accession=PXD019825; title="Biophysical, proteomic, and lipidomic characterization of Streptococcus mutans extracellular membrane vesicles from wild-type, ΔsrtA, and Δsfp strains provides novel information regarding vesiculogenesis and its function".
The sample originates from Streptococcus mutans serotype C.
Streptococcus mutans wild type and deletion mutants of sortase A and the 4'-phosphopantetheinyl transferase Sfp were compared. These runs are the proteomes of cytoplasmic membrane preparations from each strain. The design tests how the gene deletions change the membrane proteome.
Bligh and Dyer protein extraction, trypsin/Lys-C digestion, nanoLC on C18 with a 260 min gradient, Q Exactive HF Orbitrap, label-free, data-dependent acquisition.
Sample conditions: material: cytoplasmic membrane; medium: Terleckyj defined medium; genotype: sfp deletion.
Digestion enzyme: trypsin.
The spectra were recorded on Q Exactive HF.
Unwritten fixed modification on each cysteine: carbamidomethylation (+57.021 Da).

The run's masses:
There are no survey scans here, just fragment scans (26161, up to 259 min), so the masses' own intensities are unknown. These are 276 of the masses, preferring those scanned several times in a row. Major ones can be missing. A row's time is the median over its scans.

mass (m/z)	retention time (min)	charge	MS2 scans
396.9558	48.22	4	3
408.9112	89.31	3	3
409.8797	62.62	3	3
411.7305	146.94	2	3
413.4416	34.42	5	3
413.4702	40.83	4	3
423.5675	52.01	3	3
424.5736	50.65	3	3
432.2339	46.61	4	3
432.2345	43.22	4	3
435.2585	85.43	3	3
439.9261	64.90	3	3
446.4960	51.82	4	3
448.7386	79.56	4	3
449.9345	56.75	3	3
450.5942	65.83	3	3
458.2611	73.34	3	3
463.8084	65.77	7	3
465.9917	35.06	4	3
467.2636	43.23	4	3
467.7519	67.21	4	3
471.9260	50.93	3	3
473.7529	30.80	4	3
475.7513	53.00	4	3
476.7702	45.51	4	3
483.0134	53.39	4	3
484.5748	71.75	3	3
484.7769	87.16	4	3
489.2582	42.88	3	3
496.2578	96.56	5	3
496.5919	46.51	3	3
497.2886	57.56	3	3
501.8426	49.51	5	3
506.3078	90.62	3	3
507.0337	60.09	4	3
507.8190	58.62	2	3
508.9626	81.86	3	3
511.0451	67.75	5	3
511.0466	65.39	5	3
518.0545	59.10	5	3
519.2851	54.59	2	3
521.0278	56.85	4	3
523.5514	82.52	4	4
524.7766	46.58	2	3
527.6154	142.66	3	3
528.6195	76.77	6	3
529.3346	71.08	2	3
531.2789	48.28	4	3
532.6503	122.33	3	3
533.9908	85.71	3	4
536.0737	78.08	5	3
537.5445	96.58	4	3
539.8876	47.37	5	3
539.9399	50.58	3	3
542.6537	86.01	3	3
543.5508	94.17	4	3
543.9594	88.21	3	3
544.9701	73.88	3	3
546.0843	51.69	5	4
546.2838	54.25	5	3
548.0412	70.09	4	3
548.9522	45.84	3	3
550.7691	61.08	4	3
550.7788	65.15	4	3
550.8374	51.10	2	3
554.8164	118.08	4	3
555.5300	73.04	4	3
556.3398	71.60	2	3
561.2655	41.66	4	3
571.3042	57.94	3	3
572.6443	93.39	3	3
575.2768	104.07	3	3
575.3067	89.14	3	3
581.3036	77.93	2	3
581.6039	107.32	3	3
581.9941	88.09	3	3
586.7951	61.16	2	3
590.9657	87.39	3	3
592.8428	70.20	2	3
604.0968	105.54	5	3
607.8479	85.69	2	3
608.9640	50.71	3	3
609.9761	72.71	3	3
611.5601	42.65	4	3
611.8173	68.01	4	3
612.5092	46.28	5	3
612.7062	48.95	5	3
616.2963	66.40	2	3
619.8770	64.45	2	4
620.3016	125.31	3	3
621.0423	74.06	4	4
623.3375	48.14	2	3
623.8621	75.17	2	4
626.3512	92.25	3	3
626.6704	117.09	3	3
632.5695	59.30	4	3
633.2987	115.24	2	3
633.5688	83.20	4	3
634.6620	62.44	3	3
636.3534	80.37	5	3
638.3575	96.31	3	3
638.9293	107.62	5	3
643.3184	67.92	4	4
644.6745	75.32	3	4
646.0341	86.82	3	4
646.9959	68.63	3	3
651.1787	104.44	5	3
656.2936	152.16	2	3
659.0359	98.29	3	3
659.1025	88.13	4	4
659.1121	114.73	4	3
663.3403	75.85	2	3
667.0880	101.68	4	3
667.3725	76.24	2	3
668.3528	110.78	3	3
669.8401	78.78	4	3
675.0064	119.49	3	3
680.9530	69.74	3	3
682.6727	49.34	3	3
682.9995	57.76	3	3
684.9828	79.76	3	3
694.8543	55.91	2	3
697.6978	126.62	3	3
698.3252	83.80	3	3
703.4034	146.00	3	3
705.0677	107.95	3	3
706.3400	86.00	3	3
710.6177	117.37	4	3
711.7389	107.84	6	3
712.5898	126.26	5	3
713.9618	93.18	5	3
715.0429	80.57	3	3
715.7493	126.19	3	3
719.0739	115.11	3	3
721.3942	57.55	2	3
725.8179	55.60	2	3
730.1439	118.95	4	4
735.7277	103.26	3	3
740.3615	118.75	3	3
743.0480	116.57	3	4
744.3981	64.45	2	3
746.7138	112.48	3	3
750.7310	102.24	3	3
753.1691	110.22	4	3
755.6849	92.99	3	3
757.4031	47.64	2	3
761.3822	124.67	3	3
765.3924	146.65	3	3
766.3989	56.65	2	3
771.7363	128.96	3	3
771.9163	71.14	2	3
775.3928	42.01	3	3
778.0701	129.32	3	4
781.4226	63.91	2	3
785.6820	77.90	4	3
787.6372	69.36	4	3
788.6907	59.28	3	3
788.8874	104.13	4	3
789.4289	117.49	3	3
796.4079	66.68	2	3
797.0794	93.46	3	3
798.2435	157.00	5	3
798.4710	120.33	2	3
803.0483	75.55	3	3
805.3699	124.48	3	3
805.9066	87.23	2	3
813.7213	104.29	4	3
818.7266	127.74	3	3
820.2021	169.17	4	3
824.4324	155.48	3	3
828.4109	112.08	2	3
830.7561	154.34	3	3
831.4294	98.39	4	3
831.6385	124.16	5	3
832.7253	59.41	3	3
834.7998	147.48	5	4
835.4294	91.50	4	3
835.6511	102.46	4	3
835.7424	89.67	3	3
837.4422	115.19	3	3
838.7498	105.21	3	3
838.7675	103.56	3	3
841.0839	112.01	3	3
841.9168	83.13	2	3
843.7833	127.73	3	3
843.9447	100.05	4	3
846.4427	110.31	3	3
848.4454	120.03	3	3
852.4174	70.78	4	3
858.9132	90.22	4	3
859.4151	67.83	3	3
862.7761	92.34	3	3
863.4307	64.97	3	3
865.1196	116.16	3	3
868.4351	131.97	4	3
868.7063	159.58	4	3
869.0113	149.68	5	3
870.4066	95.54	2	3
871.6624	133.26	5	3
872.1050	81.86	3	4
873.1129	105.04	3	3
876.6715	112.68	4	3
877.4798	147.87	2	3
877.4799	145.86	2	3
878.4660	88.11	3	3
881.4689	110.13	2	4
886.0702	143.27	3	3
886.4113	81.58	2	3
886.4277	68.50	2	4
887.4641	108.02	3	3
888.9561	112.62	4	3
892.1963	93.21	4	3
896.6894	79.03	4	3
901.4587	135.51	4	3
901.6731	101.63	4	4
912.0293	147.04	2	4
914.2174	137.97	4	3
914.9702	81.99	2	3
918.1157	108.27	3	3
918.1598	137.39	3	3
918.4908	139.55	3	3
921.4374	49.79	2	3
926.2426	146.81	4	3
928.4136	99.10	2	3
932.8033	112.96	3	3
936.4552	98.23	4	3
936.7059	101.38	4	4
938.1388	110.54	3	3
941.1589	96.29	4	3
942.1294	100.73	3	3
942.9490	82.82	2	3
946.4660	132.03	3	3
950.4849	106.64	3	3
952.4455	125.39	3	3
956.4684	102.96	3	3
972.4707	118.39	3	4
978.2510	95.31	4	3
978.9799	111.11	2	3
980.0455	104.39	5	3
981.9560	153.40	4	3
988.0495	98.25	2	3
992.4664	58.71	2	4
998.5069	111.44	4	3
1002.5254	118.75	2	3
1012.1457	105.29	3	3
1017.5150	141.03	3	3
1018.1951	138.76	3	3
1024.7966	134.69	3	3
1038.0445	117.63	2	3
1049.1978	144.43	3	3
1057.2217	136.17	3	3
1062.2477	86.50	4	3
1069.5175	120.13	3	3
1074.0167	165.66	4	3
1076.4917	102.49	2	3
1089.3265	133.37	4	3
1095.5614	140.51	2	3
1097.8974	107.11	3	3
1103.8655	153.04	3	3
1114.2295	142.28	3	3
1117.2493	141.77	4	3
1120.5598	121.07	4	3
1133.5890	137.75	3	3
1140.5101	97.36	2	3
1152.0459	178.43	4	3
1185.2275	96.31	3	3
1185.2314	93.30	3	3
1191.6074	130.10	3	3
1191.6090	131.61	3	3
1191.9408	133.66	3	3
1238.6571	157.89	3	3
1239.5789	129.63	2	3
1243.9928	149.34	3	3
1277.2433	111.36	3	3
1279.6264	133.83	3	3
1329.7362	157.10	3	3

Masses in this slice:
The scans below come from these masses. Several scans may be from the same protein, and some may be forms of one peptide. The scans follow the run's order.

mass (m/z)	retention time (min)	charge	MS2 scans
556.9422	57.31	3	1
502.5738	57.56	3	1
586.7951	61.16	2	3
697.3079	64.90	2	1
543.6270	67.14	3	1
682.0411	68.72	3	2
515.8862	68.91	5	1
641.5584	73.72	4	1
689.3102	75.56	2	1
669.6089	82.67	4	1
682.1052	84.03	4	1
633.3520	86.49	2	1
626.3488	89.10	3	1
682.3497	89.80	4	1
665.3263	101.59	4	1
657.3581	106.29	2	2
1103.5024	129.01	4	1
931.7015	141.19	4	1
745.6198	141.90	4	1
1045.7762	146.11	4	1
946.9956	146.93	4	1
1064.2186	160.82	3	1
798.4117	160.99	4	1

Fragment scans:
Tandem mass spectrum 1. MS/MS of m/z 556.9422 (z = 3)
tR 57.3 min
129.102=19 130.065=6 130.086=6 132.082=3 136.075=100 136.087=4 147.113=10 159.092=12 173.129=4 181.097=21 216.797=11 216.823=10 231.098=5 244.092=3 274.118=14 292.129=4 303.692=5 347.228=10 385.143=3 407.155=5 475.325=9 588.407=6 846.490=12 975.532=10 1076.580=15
Leading candidate: YQDWTEEEIKSIK [99%]
From: Sucrose-6-phosphate hydrolase (scrB, P13522)
Interpreted peaks:
y(1) 147.113
y(3) 347.228
y(4) 475.325
y(5) 588.407
y(7) 846.490
y(8) 975.532
y(9) 1076.580
b(2) 292.129
b(3) 407.155
y(1)-H2O 129.102
y(1)-NH3 130.086
b(2)-H2O 274.118
internal TE 231.098
internal QD 244.092
immonium Y 136.075
immonium W 159.092

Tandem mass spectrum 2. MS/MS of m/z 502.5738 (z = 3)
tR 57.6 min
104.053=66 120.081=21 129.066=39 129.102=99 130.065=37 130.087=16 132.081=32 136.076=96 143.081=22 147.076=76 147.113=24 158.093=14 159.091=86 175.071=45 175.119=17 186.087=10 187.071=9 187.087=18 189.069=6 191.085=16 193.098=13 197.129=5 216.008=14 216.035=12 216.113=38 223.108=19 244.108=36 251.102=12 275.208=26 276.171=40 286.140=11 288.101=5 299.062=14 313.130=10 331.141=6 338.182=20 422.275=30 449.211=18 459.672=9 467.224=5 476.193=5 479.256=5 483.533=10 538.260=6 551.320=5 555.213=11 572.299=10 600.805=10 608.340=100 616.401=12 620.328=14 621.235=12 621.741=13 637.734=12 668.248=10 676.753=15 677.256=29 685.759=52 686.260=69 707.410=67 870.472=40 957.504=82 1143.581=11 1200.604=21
Leading candidate: SSMGWSYVGEFKK [99%]
From: MORN repeat protein (IGS65_007980, A0AAX1K1H2)
Interpreted peaks:
y(1) 147.113
y(2) 275.208
y(3) 422.275
y(4) 551.320
y(5) 608.340
y(6) 707.410
y(7) 870.472
y(8) 957.504
y(8)++ 479.256
y(9) 1143.581
y(9)++ 572.299
y(10) 1200.604
y(10)++ 600.805
b(2) 175.071
y(1)-H2O 129.102
y(1)-NH3 130.087
b(3)-H2O 288.101
a(2) 147.076
internal GE 187.071
internal MG 189.069
internal GW-CO 216.113
internal SY-CO 223.108
internal GW 244.108
internal SY 251.102
internal FK 276.171
internal VGE 286.140
internal GWS-H2O 313.130
internal GWS 331.141
immonium M 104.053
immonium F 120.081
immonium Y 136.076
immonium W 159.091

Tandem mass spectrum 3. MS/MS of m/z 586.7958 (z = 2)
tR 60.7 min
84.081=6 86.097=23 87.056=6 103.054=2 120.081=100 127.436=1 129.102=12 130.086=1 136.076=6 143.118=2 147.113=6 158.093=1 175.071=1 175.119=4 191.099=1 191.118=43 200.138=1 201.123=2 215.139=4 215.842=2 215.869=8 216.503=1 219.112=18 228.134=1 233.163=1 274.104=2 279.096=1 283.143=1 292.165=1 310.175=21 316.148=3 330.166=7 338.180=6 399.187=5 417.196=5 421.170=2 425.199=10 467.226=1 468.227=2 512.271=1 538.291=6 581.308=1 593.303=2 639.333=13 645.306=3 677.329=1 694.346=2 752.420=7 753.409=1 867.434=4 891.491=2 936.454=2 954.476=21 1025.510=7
Leading candidate: FASDITLDYK [99%]
From: Phosphocarrier protein HPr (ptsH, P45596)
Interpreted peaks:
y(1) 147.113
y(2) 310.175
y(3) 425.199
y(4) 538.291
y(5) 639.333
y(6) 752.420
y(7) 867.434
y(8) 954.476
y(9) 1025.510
b(2) 219.112
b(4) 421.170
y(1)-H2O 129.102
y(1)-NH3 130.086
y(2)-H2O 292.165
y(8)-H2O 936.454
a(2) 191.118
internal IT 215.139
internal ASD 274.104
internal DY 279.096
internal SDI 316.148
internal DIT 330.166
internal SDIT 417.196
immonium K-NH3 84.081
immonium L/I 86.097
immonium F 120.081
immonium Y 136.076

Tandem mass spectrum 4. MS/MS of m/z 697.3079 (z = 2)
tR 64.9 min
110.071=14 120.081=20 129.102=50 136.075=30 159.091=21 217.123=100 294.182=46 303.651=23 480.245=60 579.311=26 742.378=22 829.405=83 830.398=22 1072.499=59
Leading candidate: SSM(+15.99)GWSYVGEFK [99%]
From: MORN repeat protein (IGS65_007980, A0AAX1K1H2)
Interpreted peaks:
y(2) 294.182
y(4) 480.245
y(5) 579.311
y(6) 742.378
y(7) 829.405
y(9) 1072.499
y(1)-H2O 129.102
immonium F 120.081
immonium Y 136.075
immonium W 159.091

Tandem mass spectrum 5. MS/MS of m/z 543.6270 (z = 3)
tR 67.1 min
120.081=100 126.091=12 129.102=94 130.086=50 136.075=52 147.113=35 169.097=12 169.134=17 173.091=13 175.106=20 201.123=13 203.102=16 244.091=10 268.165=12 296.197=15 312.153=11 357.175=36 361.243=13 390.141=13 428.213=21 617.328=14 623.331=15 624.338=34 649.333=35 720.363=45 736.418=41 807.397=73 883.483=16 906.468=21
Leading candidate: QDIAPVVVSACQTLK [99%]
From: DUF1836 domain-containing protein (IGS65_003490, A0AAX1K5D8)
Interpreted peaks:
y(1) 147.113
y(3) 361.243
y(5) 649.333
y(6) 720.363
y(7) 807.397
y(8) 906.468
b(2) 244.091
b(3) 357.175
b(4) 428.213
b(6) 624.338
y(1)-H2O 129.102
y(1)-NH3 130.086
internal AP 169.097
internal APV 268.165
internal PVV 296.197
internal CQT 390.141

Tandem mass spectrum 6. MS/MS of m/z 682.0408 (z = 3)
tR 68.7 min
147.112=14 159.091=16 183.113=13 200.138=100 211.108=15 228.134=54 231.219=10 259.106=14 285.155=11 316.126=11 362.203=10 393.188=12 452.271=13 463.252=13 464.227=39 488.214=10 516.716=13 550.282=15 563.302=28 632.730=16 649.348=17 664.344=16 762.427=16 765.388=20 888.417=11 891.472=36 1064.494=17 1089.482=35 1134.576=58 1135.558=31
Leading candidate: unknown
Several fragments fit a peptide of similar m/z: NLGWEIVSTGGTK, charge 2, m/z 681.36; its peaks: y(1) 147.112, b(2) 228.134, b(3) 285.155, y(4) 362.203, y(5) 463.252, y(6) 550.282, y(7) 649.348, y(11) 1134.576

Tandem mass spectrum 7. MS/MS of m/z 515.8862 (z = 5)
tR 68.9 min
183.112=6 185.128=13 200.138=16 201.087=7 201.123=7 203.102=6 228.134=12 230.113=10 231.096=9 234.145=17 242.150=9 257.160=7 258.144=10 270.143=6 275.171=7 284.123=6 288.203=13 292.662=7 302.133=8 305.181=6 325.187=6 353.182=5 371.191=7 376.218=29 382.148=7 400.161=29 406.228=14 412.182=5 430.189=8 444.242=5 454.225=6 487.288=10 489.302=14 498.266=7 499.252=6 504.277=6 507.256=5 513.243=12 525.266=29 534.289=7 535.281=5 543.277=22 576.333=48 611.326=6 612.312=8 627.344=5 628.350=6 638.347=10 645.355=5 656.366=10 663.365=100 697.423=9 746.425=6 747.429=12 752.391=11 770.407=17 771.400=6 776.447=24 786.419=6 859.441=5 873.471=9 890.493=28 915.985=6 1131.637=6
Leading candidate: DFHIVAETGIHARPATLLVQTASK [90%]
From: Phosphocarrier protein HPr (ptsH, P45596)
Interpreted peaks:
y(2) 234.145
y(3) 305.181
y(4) 406.228
y(5) 534.289
b(3) 400.161
b(4) 513.243
b(5) 612.312
b(3)-H2O 382.148
Looks chimeric with: IATEAGINLSSLTQK, charge 3, m/z 515.95; its peaks: b(2) 185.128, y(2) 275.171, y(3) 376.218, y(4) 489.302, b(6) 543.277, y(5) 576.333, y(6) 663.365, b(8) 770.407, y(7) 776.447, y(8) 890.493, y(11) 1131.637

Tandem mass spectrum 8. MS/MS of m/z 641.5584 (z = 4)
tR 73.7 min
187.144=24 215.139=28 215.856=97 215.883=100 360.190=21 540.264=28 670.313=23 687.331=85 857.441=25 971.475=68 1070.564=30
Leading candidate: LTYPNGDVYEGHFVNGIFNGHGR [90%]
From: MORN repeat protein (IGS65_007980, A0AAX1K1H2)
Interpreted peaks:
y(5) 540.264
y(6) 687.331
y(8) 857.441
y(9) 971.475
y(10) 1070.564
b(2) 215.139
y(6)-NH3 670.313
b(3)-H2O 360.190
a(2) 187.144

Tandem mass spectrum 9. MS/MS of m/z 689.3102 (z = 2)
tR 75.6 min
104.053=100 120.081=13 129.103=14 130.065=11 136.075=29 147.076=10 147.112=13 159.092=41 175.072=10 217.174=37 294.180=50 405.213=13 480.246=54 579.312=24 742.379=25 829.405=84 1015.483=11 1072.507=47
Compared with scan 4, this peptide measures about 16.00 Da lighter. Recurring here: that scan's y(2), y(4), y(5), y(6), y(7) and y(9).
Leading candidate: SSMGWSYVGEFK [99%]
From: MORN repeat protein (IGS65_007980, A0AAX1K1H2)
Interpreted peaks:
y(1) 147.112
y(2) 294.180
y(4) 480.246
y(5) 579.312
y(6) 742.379
y(7) 829.405
y(8) 1015.483
y(9) 1072.507
b(2) 175.072
y(1)-H2O 129.103
y(3)-H2O 405.213
a(2) 147.076
immonium M 104.053
immonium F 120.081
immonium Y 136.075
immonium W 159.092

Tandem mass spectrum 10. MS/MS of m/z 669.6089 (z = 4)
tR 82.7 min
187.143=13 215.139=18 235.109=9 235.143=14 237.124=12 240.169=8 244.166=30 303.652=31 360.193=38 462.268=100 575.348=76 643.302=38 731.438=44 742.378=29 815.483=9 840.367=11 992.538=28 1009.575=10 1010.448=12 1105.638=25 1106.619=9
Leading candidate: unassigned

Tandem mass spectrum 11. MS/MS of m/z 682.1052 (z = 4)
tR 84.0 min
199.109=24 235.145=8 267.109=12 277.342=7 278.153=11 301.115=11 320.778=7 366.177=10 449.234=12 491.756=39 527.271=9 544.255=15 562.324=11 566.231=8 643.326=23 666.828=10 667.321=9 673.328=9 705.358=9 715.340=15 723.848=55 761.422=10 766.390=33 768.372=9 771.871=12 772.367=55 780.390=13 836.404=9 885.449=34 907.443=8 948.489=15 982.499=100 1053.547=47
Leading candidate: TPNGELGVLANHENLIAPLEVHEMK [90%]
From: ATP synthase epsilon chain (atpC, P95790)
Interpreted peaks:
y(2) 278.153
y(4) 544.255
y(5) 643.326
y(6) 772.367
y(7) 885.449
y(8) 982.499
y(8)++ 491.756
y(9) 1053.547
y(9)++ 527.271
b(2) 199.109
b(13)++ 666.828
b(14)++ 723.848
b(15)++ 780.390
b(14)-NH3++ 715.340
b(15)-NH3++ 771.871
internal HE 267.109
internal NGE 301.115
internal EVH 366.177
internal PLEVHE 705.358

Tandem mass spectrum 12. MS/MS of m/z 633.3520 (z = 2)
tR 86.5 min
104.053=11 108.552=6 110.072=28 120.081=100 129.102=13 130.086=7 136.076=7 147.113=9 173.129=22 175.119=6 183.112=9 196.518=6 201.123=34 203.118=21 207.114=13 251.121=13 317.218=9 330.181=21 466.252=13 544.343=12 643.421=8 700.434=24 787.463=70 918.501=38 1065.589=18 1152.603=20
Leading candidate: ISFMSGVNLGIK [99%]
From: 4-hydroxy-tetrahydrodipicolinate reductase (dapB, Q8DUL9)
Interpreted peaks:
y(1) 147.113
y(3) 317.218
y(5) 544.343
y(6) 643.421
y(7) 700.434
y(8) 787.463
y(9) 918.501
y(10) 1065.589
y(11) 1152.603
b(2) 201.123
y(1)-H2O 129.102
y(1)-NH3 130.086
b(2)-H2O 183.112
b(3)-H2O 330.181
a(2) 173.129
immonium M 104.053
immonium F 120.081

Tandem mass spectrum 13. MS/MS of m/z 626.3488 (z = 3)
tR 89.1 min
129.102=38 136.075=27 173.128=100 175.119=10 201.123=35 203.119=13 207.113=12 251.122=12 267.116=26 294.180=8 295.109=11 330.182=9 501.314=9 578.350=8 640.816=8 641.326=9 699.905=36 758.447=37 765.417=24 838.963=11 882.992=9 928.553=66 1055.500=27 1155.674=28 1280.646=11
Against scan 12, this peptide measures about 611.34 Da heavier. Shared peaks include scan 12's b(2). Moved by the same mass: scan 12's y(1) to 758.447 (y(6) here), y(3) to 928.553 (y(8) here), y(5) to 1155.674 (y(10) here).
Leading candidate: ISFMSGVNLGIKEVVQR [99%]
From: 4-hydroxy-tetrahydrodipicolinate reductase (dapB, Q8DUL9)
Interpreted peaks:
y(1) 175.119
y(4) 501.314
y(6) 758.447
y(8) 928.553
y(10) 1155.674
y(10)++ 578.350
y(13)++ 699.905
y(14)++ 765.417
y(15)++ 838.963
b(2) 201.123
b(3)-H2O 330.182
a(2) 173.128

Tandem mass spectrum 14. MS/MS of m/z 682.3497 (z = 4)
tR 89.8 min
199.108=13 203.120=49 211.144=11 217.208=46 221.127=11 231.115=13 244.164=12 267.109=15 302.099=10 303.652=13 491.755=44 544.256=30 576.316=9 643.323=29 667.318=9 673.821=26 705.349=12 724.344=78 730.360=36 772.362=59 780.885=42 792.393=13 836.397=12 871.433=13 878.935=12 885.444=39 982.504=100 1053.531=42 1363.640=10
Relative to scan 11, the neutral mass is about 0.98 Da heavier. Recurring here: that scan's b(2), y(4), y(5), y(6), y(7), y(8), y(8)++ and y(9). Shifted by that mass, divided by the ion's charge: that scan's b(13)++ to 667.318, b(14)++ to 724.344, b(15)++ to 780.885.
Leading candidate: TPN(+0.98)GELGVLANHENLIAPLEVHEMK [60%] / TPNGELGVLAN(+0.98)HENLIAPLEVHEMK [10%] / TPNGELGVLANHEN(+0.98)LIAPLEVHEMK [5%]
The peaks do not settle the modification site.
From: ATP synthase epsilon chain (atpC, P95790), if the peptide is right
Interpreted peaks (first sequence):
y(4) 544.256
y(5) 643.323
y(6) 772.362
y(7) 885.444
y(8) 982.504
y(8)++ 491.755
y(9) 1053.531
b(2) 199.108
b(13)++ 667.318
b(14)++ 724.344
b(15)++ 780.885
y(15)-NH3++ 878.935
internal PL 211.144
internal HE 267.109
internal N(+0.98)GE 302.099
internal PLEVH 576.316

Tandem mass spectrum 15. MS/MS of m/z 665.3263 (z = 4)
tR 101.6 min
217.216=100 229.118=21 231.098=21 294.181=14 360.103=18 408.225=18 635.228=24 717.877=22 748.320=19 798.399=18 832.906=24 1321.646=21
Leading candidate: FGADEDIFVTELEEHKNYLNFK [90%]
From: UDP-N-acetylmuramoyl-tripeptide--D-alanyl-D-alanine ligase (murF, A0AAX1JZE8)
Interpreted peaks:
y(2) 294.181
y(3) 408.225
y(6) 798.399
y(10) 1321.646
y(11)++ 717.877
y(13)++ 832.906
b(6) 635.228
b(7) 748.320
internal DI 229.118
internal TE 231.098
internal DED 360.103

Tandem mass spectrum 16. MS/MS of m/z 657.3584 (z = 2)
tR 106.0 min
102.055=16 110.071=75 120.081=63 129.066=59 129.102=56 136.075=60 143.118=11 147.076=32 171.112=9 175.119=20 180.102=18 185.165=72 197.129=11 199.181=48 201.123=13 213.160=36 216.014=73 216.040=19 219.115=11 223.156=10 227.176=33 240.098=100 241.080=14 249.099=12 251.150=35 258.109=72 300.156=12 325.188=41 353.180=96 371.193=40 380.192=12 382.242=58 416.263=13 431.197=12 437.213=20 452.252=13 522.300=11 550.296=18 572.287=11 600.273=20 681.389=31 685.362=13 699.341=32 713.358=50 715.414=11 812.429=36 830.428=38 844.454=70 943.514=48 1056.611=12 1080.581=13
Leading candidate: EQLVYGLEHLL [99%]
From: 4-hydroxy-tetrahydrodipicolinate reductase (dapB, Q8DUL9)
Interpreted peaks:
y(3) 382.242
y(6) 681.389
y(7) 844.454
y(8) 943.514
y(9) 1056.611
b(2) 258.109
b(3) 371.193
y(2)-H2O 227.176
b(2)-H2O 240.098
b(2)-NH3 241.080
b(3)-H2O 353.180
b(4)-H2O 452.252
a(1) 102.055
internal GL-CO 143.118
internal GL 171.112
internal LV-CO 185.165
internal LV 213.160
internal HL-CO 223.156
internal HL 251.150
internal GLE 300.156
internal LEH 380.192
internal GLEH 437.213
immonium H 110.071
immonium Y 136.075

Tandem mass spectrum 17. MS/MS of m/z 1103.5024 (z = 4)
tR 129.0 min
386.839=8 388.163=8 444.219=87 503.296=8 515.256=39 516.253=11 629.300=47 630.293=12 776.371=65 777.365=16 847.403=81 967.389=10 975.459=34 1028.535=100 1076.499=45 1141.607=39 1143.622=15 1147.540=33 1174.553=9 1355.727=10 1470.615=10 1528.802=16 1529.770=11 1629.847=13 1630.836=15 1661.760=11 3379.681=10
Leading candidate: VCQSFDTEKPALVDASEIQNLDFGFECYATQAFNAPDGR [90%]
From: Sucrose-6-phosphate hydrolase (scrB, P13522)
Interpreted peaks:
y(4) 444.219
y(5) 515.256
y(6) 629.300
y(7) 776.371
y(8) 847.403
y(9) 975.459
y(10) 1076.499
y(11) 1147.540
y(13) 1470.615
b(3) 388.163
b(8) 967.389
b(15) 1661.760

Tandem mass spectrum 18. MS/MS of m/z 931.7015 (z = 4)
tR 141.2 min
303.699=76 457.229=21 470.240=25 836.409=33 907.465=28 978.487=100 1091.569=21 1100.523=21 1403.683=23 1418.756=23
Leading candidate: SIMGVMSLGVGQGADVTITAEGADADDAIAAINETMTK [60%]
From: Phosphocarrier protein HPr (ptsH, P45596), if the peptide is right
Interpreted peaks:
y(7) 836.409
y(8) 907.465
y(9) 978.487
y(10) 1091.569
b(15) 1403.683
b(5)-H2O 470.240

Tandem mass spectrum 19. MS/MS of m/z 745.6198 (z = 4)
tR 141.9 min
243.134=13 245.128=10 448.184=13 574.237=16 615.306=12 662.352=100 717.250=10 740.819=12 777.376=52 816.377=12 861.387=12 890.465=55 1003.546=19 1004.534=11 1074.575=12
Leading candidate: MGSTAVDMIKNDSELELAALLDPFAAEK [90%]
From: 4-hydroxy-tetrahydrodipicolinate reductase (dapB, Q8DUL9)
Interpreted peaks:
y(6) 662.352
y(7) 777.376
y(8) 890.465
y(9) 1003.546
y(10) 1074.575
b(5) 448.184
b(16)++ 861.387
internal EL 243.134
internal PF 245.128

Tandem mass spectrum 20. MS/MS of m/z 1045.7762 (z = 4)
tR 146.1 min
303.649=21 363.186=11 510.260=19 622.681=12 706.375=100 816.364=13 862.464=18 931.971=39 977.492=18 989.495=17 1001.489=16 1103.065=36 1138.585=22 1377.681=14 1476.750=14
Leading candidate: MGSTAVDMIKNDSELELAALLDPFAAEKEIDGVPVFTDK [60%]
From: 4-hydroxy-tetrahydrodipicolinate reductase (dapB, Q8DUL9), if the peptide is right
Interpreted peaks:
y(3) 363.186
y(4) 510.260
y(6) 706.375
y(8) 862.464
y(9) 977.492
y(13) 1476.750
y(17)++ 931.971
y(18)++ 989.495

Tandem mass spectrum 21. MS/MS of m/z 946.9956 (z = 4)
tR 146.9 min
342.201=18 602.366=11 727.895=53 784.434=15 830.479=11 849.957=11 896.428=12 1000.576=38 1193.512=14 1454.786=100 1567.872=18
Leading candidate: EALSKYEEENPDLIILDLMLPELDGLEVAKEVR via the M+1 peak [60%]
From: Transcriptional regulatory protein WalR (covR, Q93MY4), if the peptide is right
Interpreted peaks:
y(5) 602.366
y(7) 830.479
y(9) 1000.576
y(13) 1454.786
y(13)++ 727.895
y(14) 1567.872
y(14)++ 784.434
y(15)++ 849.957
b(10) 1193.512
internal DLI 342.201

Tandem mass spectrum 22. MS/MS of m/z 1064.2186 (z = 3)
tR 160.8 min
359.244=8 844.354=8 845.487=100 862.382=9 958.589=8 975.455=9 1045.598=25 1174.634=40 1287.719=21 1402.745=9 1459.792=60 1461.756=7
Leading candidate: AATTTDSDVIITEVGGTVGDIESLPFLEALR [90%]
From: CTP synthase (pyrG, Q8DWG1)
Interpreted peaks:
y(3) 359.244
y(7) 845.487
y(8) 958.589
y(9) 1045.598
y(10) 1174.634
y(11) 1287.719
y(12) 1402.745
y(13) 1459.792
b(9) 862.382
b(10) 975.455
b(9)-H2O 844.354

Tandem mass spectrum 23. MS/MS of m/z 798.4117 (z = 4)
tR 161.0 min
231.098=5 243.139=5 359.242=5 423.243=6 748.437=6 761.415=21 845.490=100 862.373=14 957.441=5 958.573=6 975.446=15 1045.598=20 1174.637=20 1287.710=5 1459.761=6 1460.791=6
The same neutral mass as scan 22, in a different charge state and at about the same time. Recurring here: scan 22's b(10), y(3), y(7), y(8), y(9), y(10), y(11) and y(13).
Leading candidate: AATTTDSDVIITEVGGTVGDIESLPFLEALR [90%]
From: CTP synthase (pyrG, Q8DWG1)
Interpreted peaks:
y(3) 359.242
y(6) 748.437
y(7) 845.490
y(7)++ 423.243
y(8) 958.573
y(9) 1045.598
y(10) 1174.637
y(11) 1287.710
y(13) 1459.761
b(9) 862.373
b(10) 975.446
b(10)-H2O 957.441
internal TE 231.098

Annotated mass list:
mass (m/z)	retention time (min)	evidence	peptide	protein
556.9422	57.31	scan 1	YQDWTEEEIKSIK	scrB
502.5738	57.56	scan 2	SSMGWSYVGEFKK	MORN repeat protein (A0AAX1K1H2)
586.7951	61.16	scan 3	FASDITLDYK	ptsH
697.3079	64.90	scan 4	SSM(+15.99)GWSYVGEFK	MORN repeat protein (A0AAX1K1H2)
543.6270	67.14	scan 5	QDIAPVVVSACQTLK	DUF1836 domain-containing protein (A0AAX1K5D8)
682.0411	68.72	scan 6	unlabelled	-
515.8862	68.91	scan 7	DFHIVAETGIHARPATLLVQTASK	ptsH
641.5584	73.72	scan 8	LTYPNGDVYEGHFVNGIFNGHGR	MORN repeat protein (A0AAX1K1H2)
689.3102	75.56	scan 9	SSMGWSYVGEFK	MORN repeat protein (A0AAX1K1H2)
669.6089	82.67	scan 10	unlabelled	-
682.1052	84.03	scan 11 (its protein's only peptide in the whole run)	TPNGELGVLANHENLIAPLEVHEMK	atpC (rests on one peptide)
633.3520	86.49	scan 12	ISFMSGVNLGIK	dapB
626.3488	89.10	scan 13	ISFMSGVNLGIKEVVQR	dapB
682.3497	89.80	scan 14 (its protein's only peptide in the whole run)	TPN(+0.98)GELGVLANHENLIAPLEVHEMK (uncertain)	atpC, if the peptide is right (rests on one peptide)
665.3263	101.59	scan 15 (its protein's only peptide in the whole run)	FGADEDIFVTELEEHKNYLNFK	murF (rests on one peptide)
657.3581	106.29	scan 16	EQLVYGLEHLL	dapB
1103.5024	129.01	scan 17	VCQSFDTEKPALVDASEIQNLDFGFECYATQAFNAPDGR	scrB
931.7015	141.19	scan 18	SIMGVMSLGVGQGADVTITAEGADADDAIAAINETMTK (uncertain)	ptsH, if the peptide is right
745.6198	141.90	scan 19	MGSTAVDMIKNDSELELAALLDPFAAEK	dapB
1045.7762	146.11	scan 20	MGSTAVDMIKNDSELELAALLDPFAAEKEIDGVPVFTDK (uncertain)	dapB, if the peptide is right
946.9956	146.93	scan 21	EALSKYEEENPDLIILDLMLPELDGLEVAKEVR via the M+1 peak (uncertain)	covR, if the peptide is right
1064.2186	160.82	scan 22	AATTTDSDVIITEVGGTVGDIESLPFLEALR	pyrG
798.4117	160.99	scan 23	AATTTDSDVIITEVGGTVGDIESLPFLEALR	pyrG

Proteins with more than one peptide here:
- Scans 1 and 17: 2 peptides of Sucrose-6-phosphate hydrolase (scrB, P13522). These scans cover residues 12-24 and 260-298 of its 479 residues.
- Scans 2, 4, 8 and 9: 3 peptides of MORN repeat protein (IGS65_007980, A0AAX1K1H2). These scans cover residues 62-84 and 87-99 of its 127 residues.
- Scans 3 and 7: 2 peptides of Phosphocarrier protein HPr (ptsH, P45596). These scans cover residues 5-38 of its 87 residues. Scan 18 may belong here too.
- Scans 12, 13, 16 and 19: 4 peptides of 4-hydroxy-tetrahydrodipicolinate reductase (dapB, Q8DUL9). These scans cover residues 14-41 and 228-255 of its 255 residues. Scan 20 may belong here too.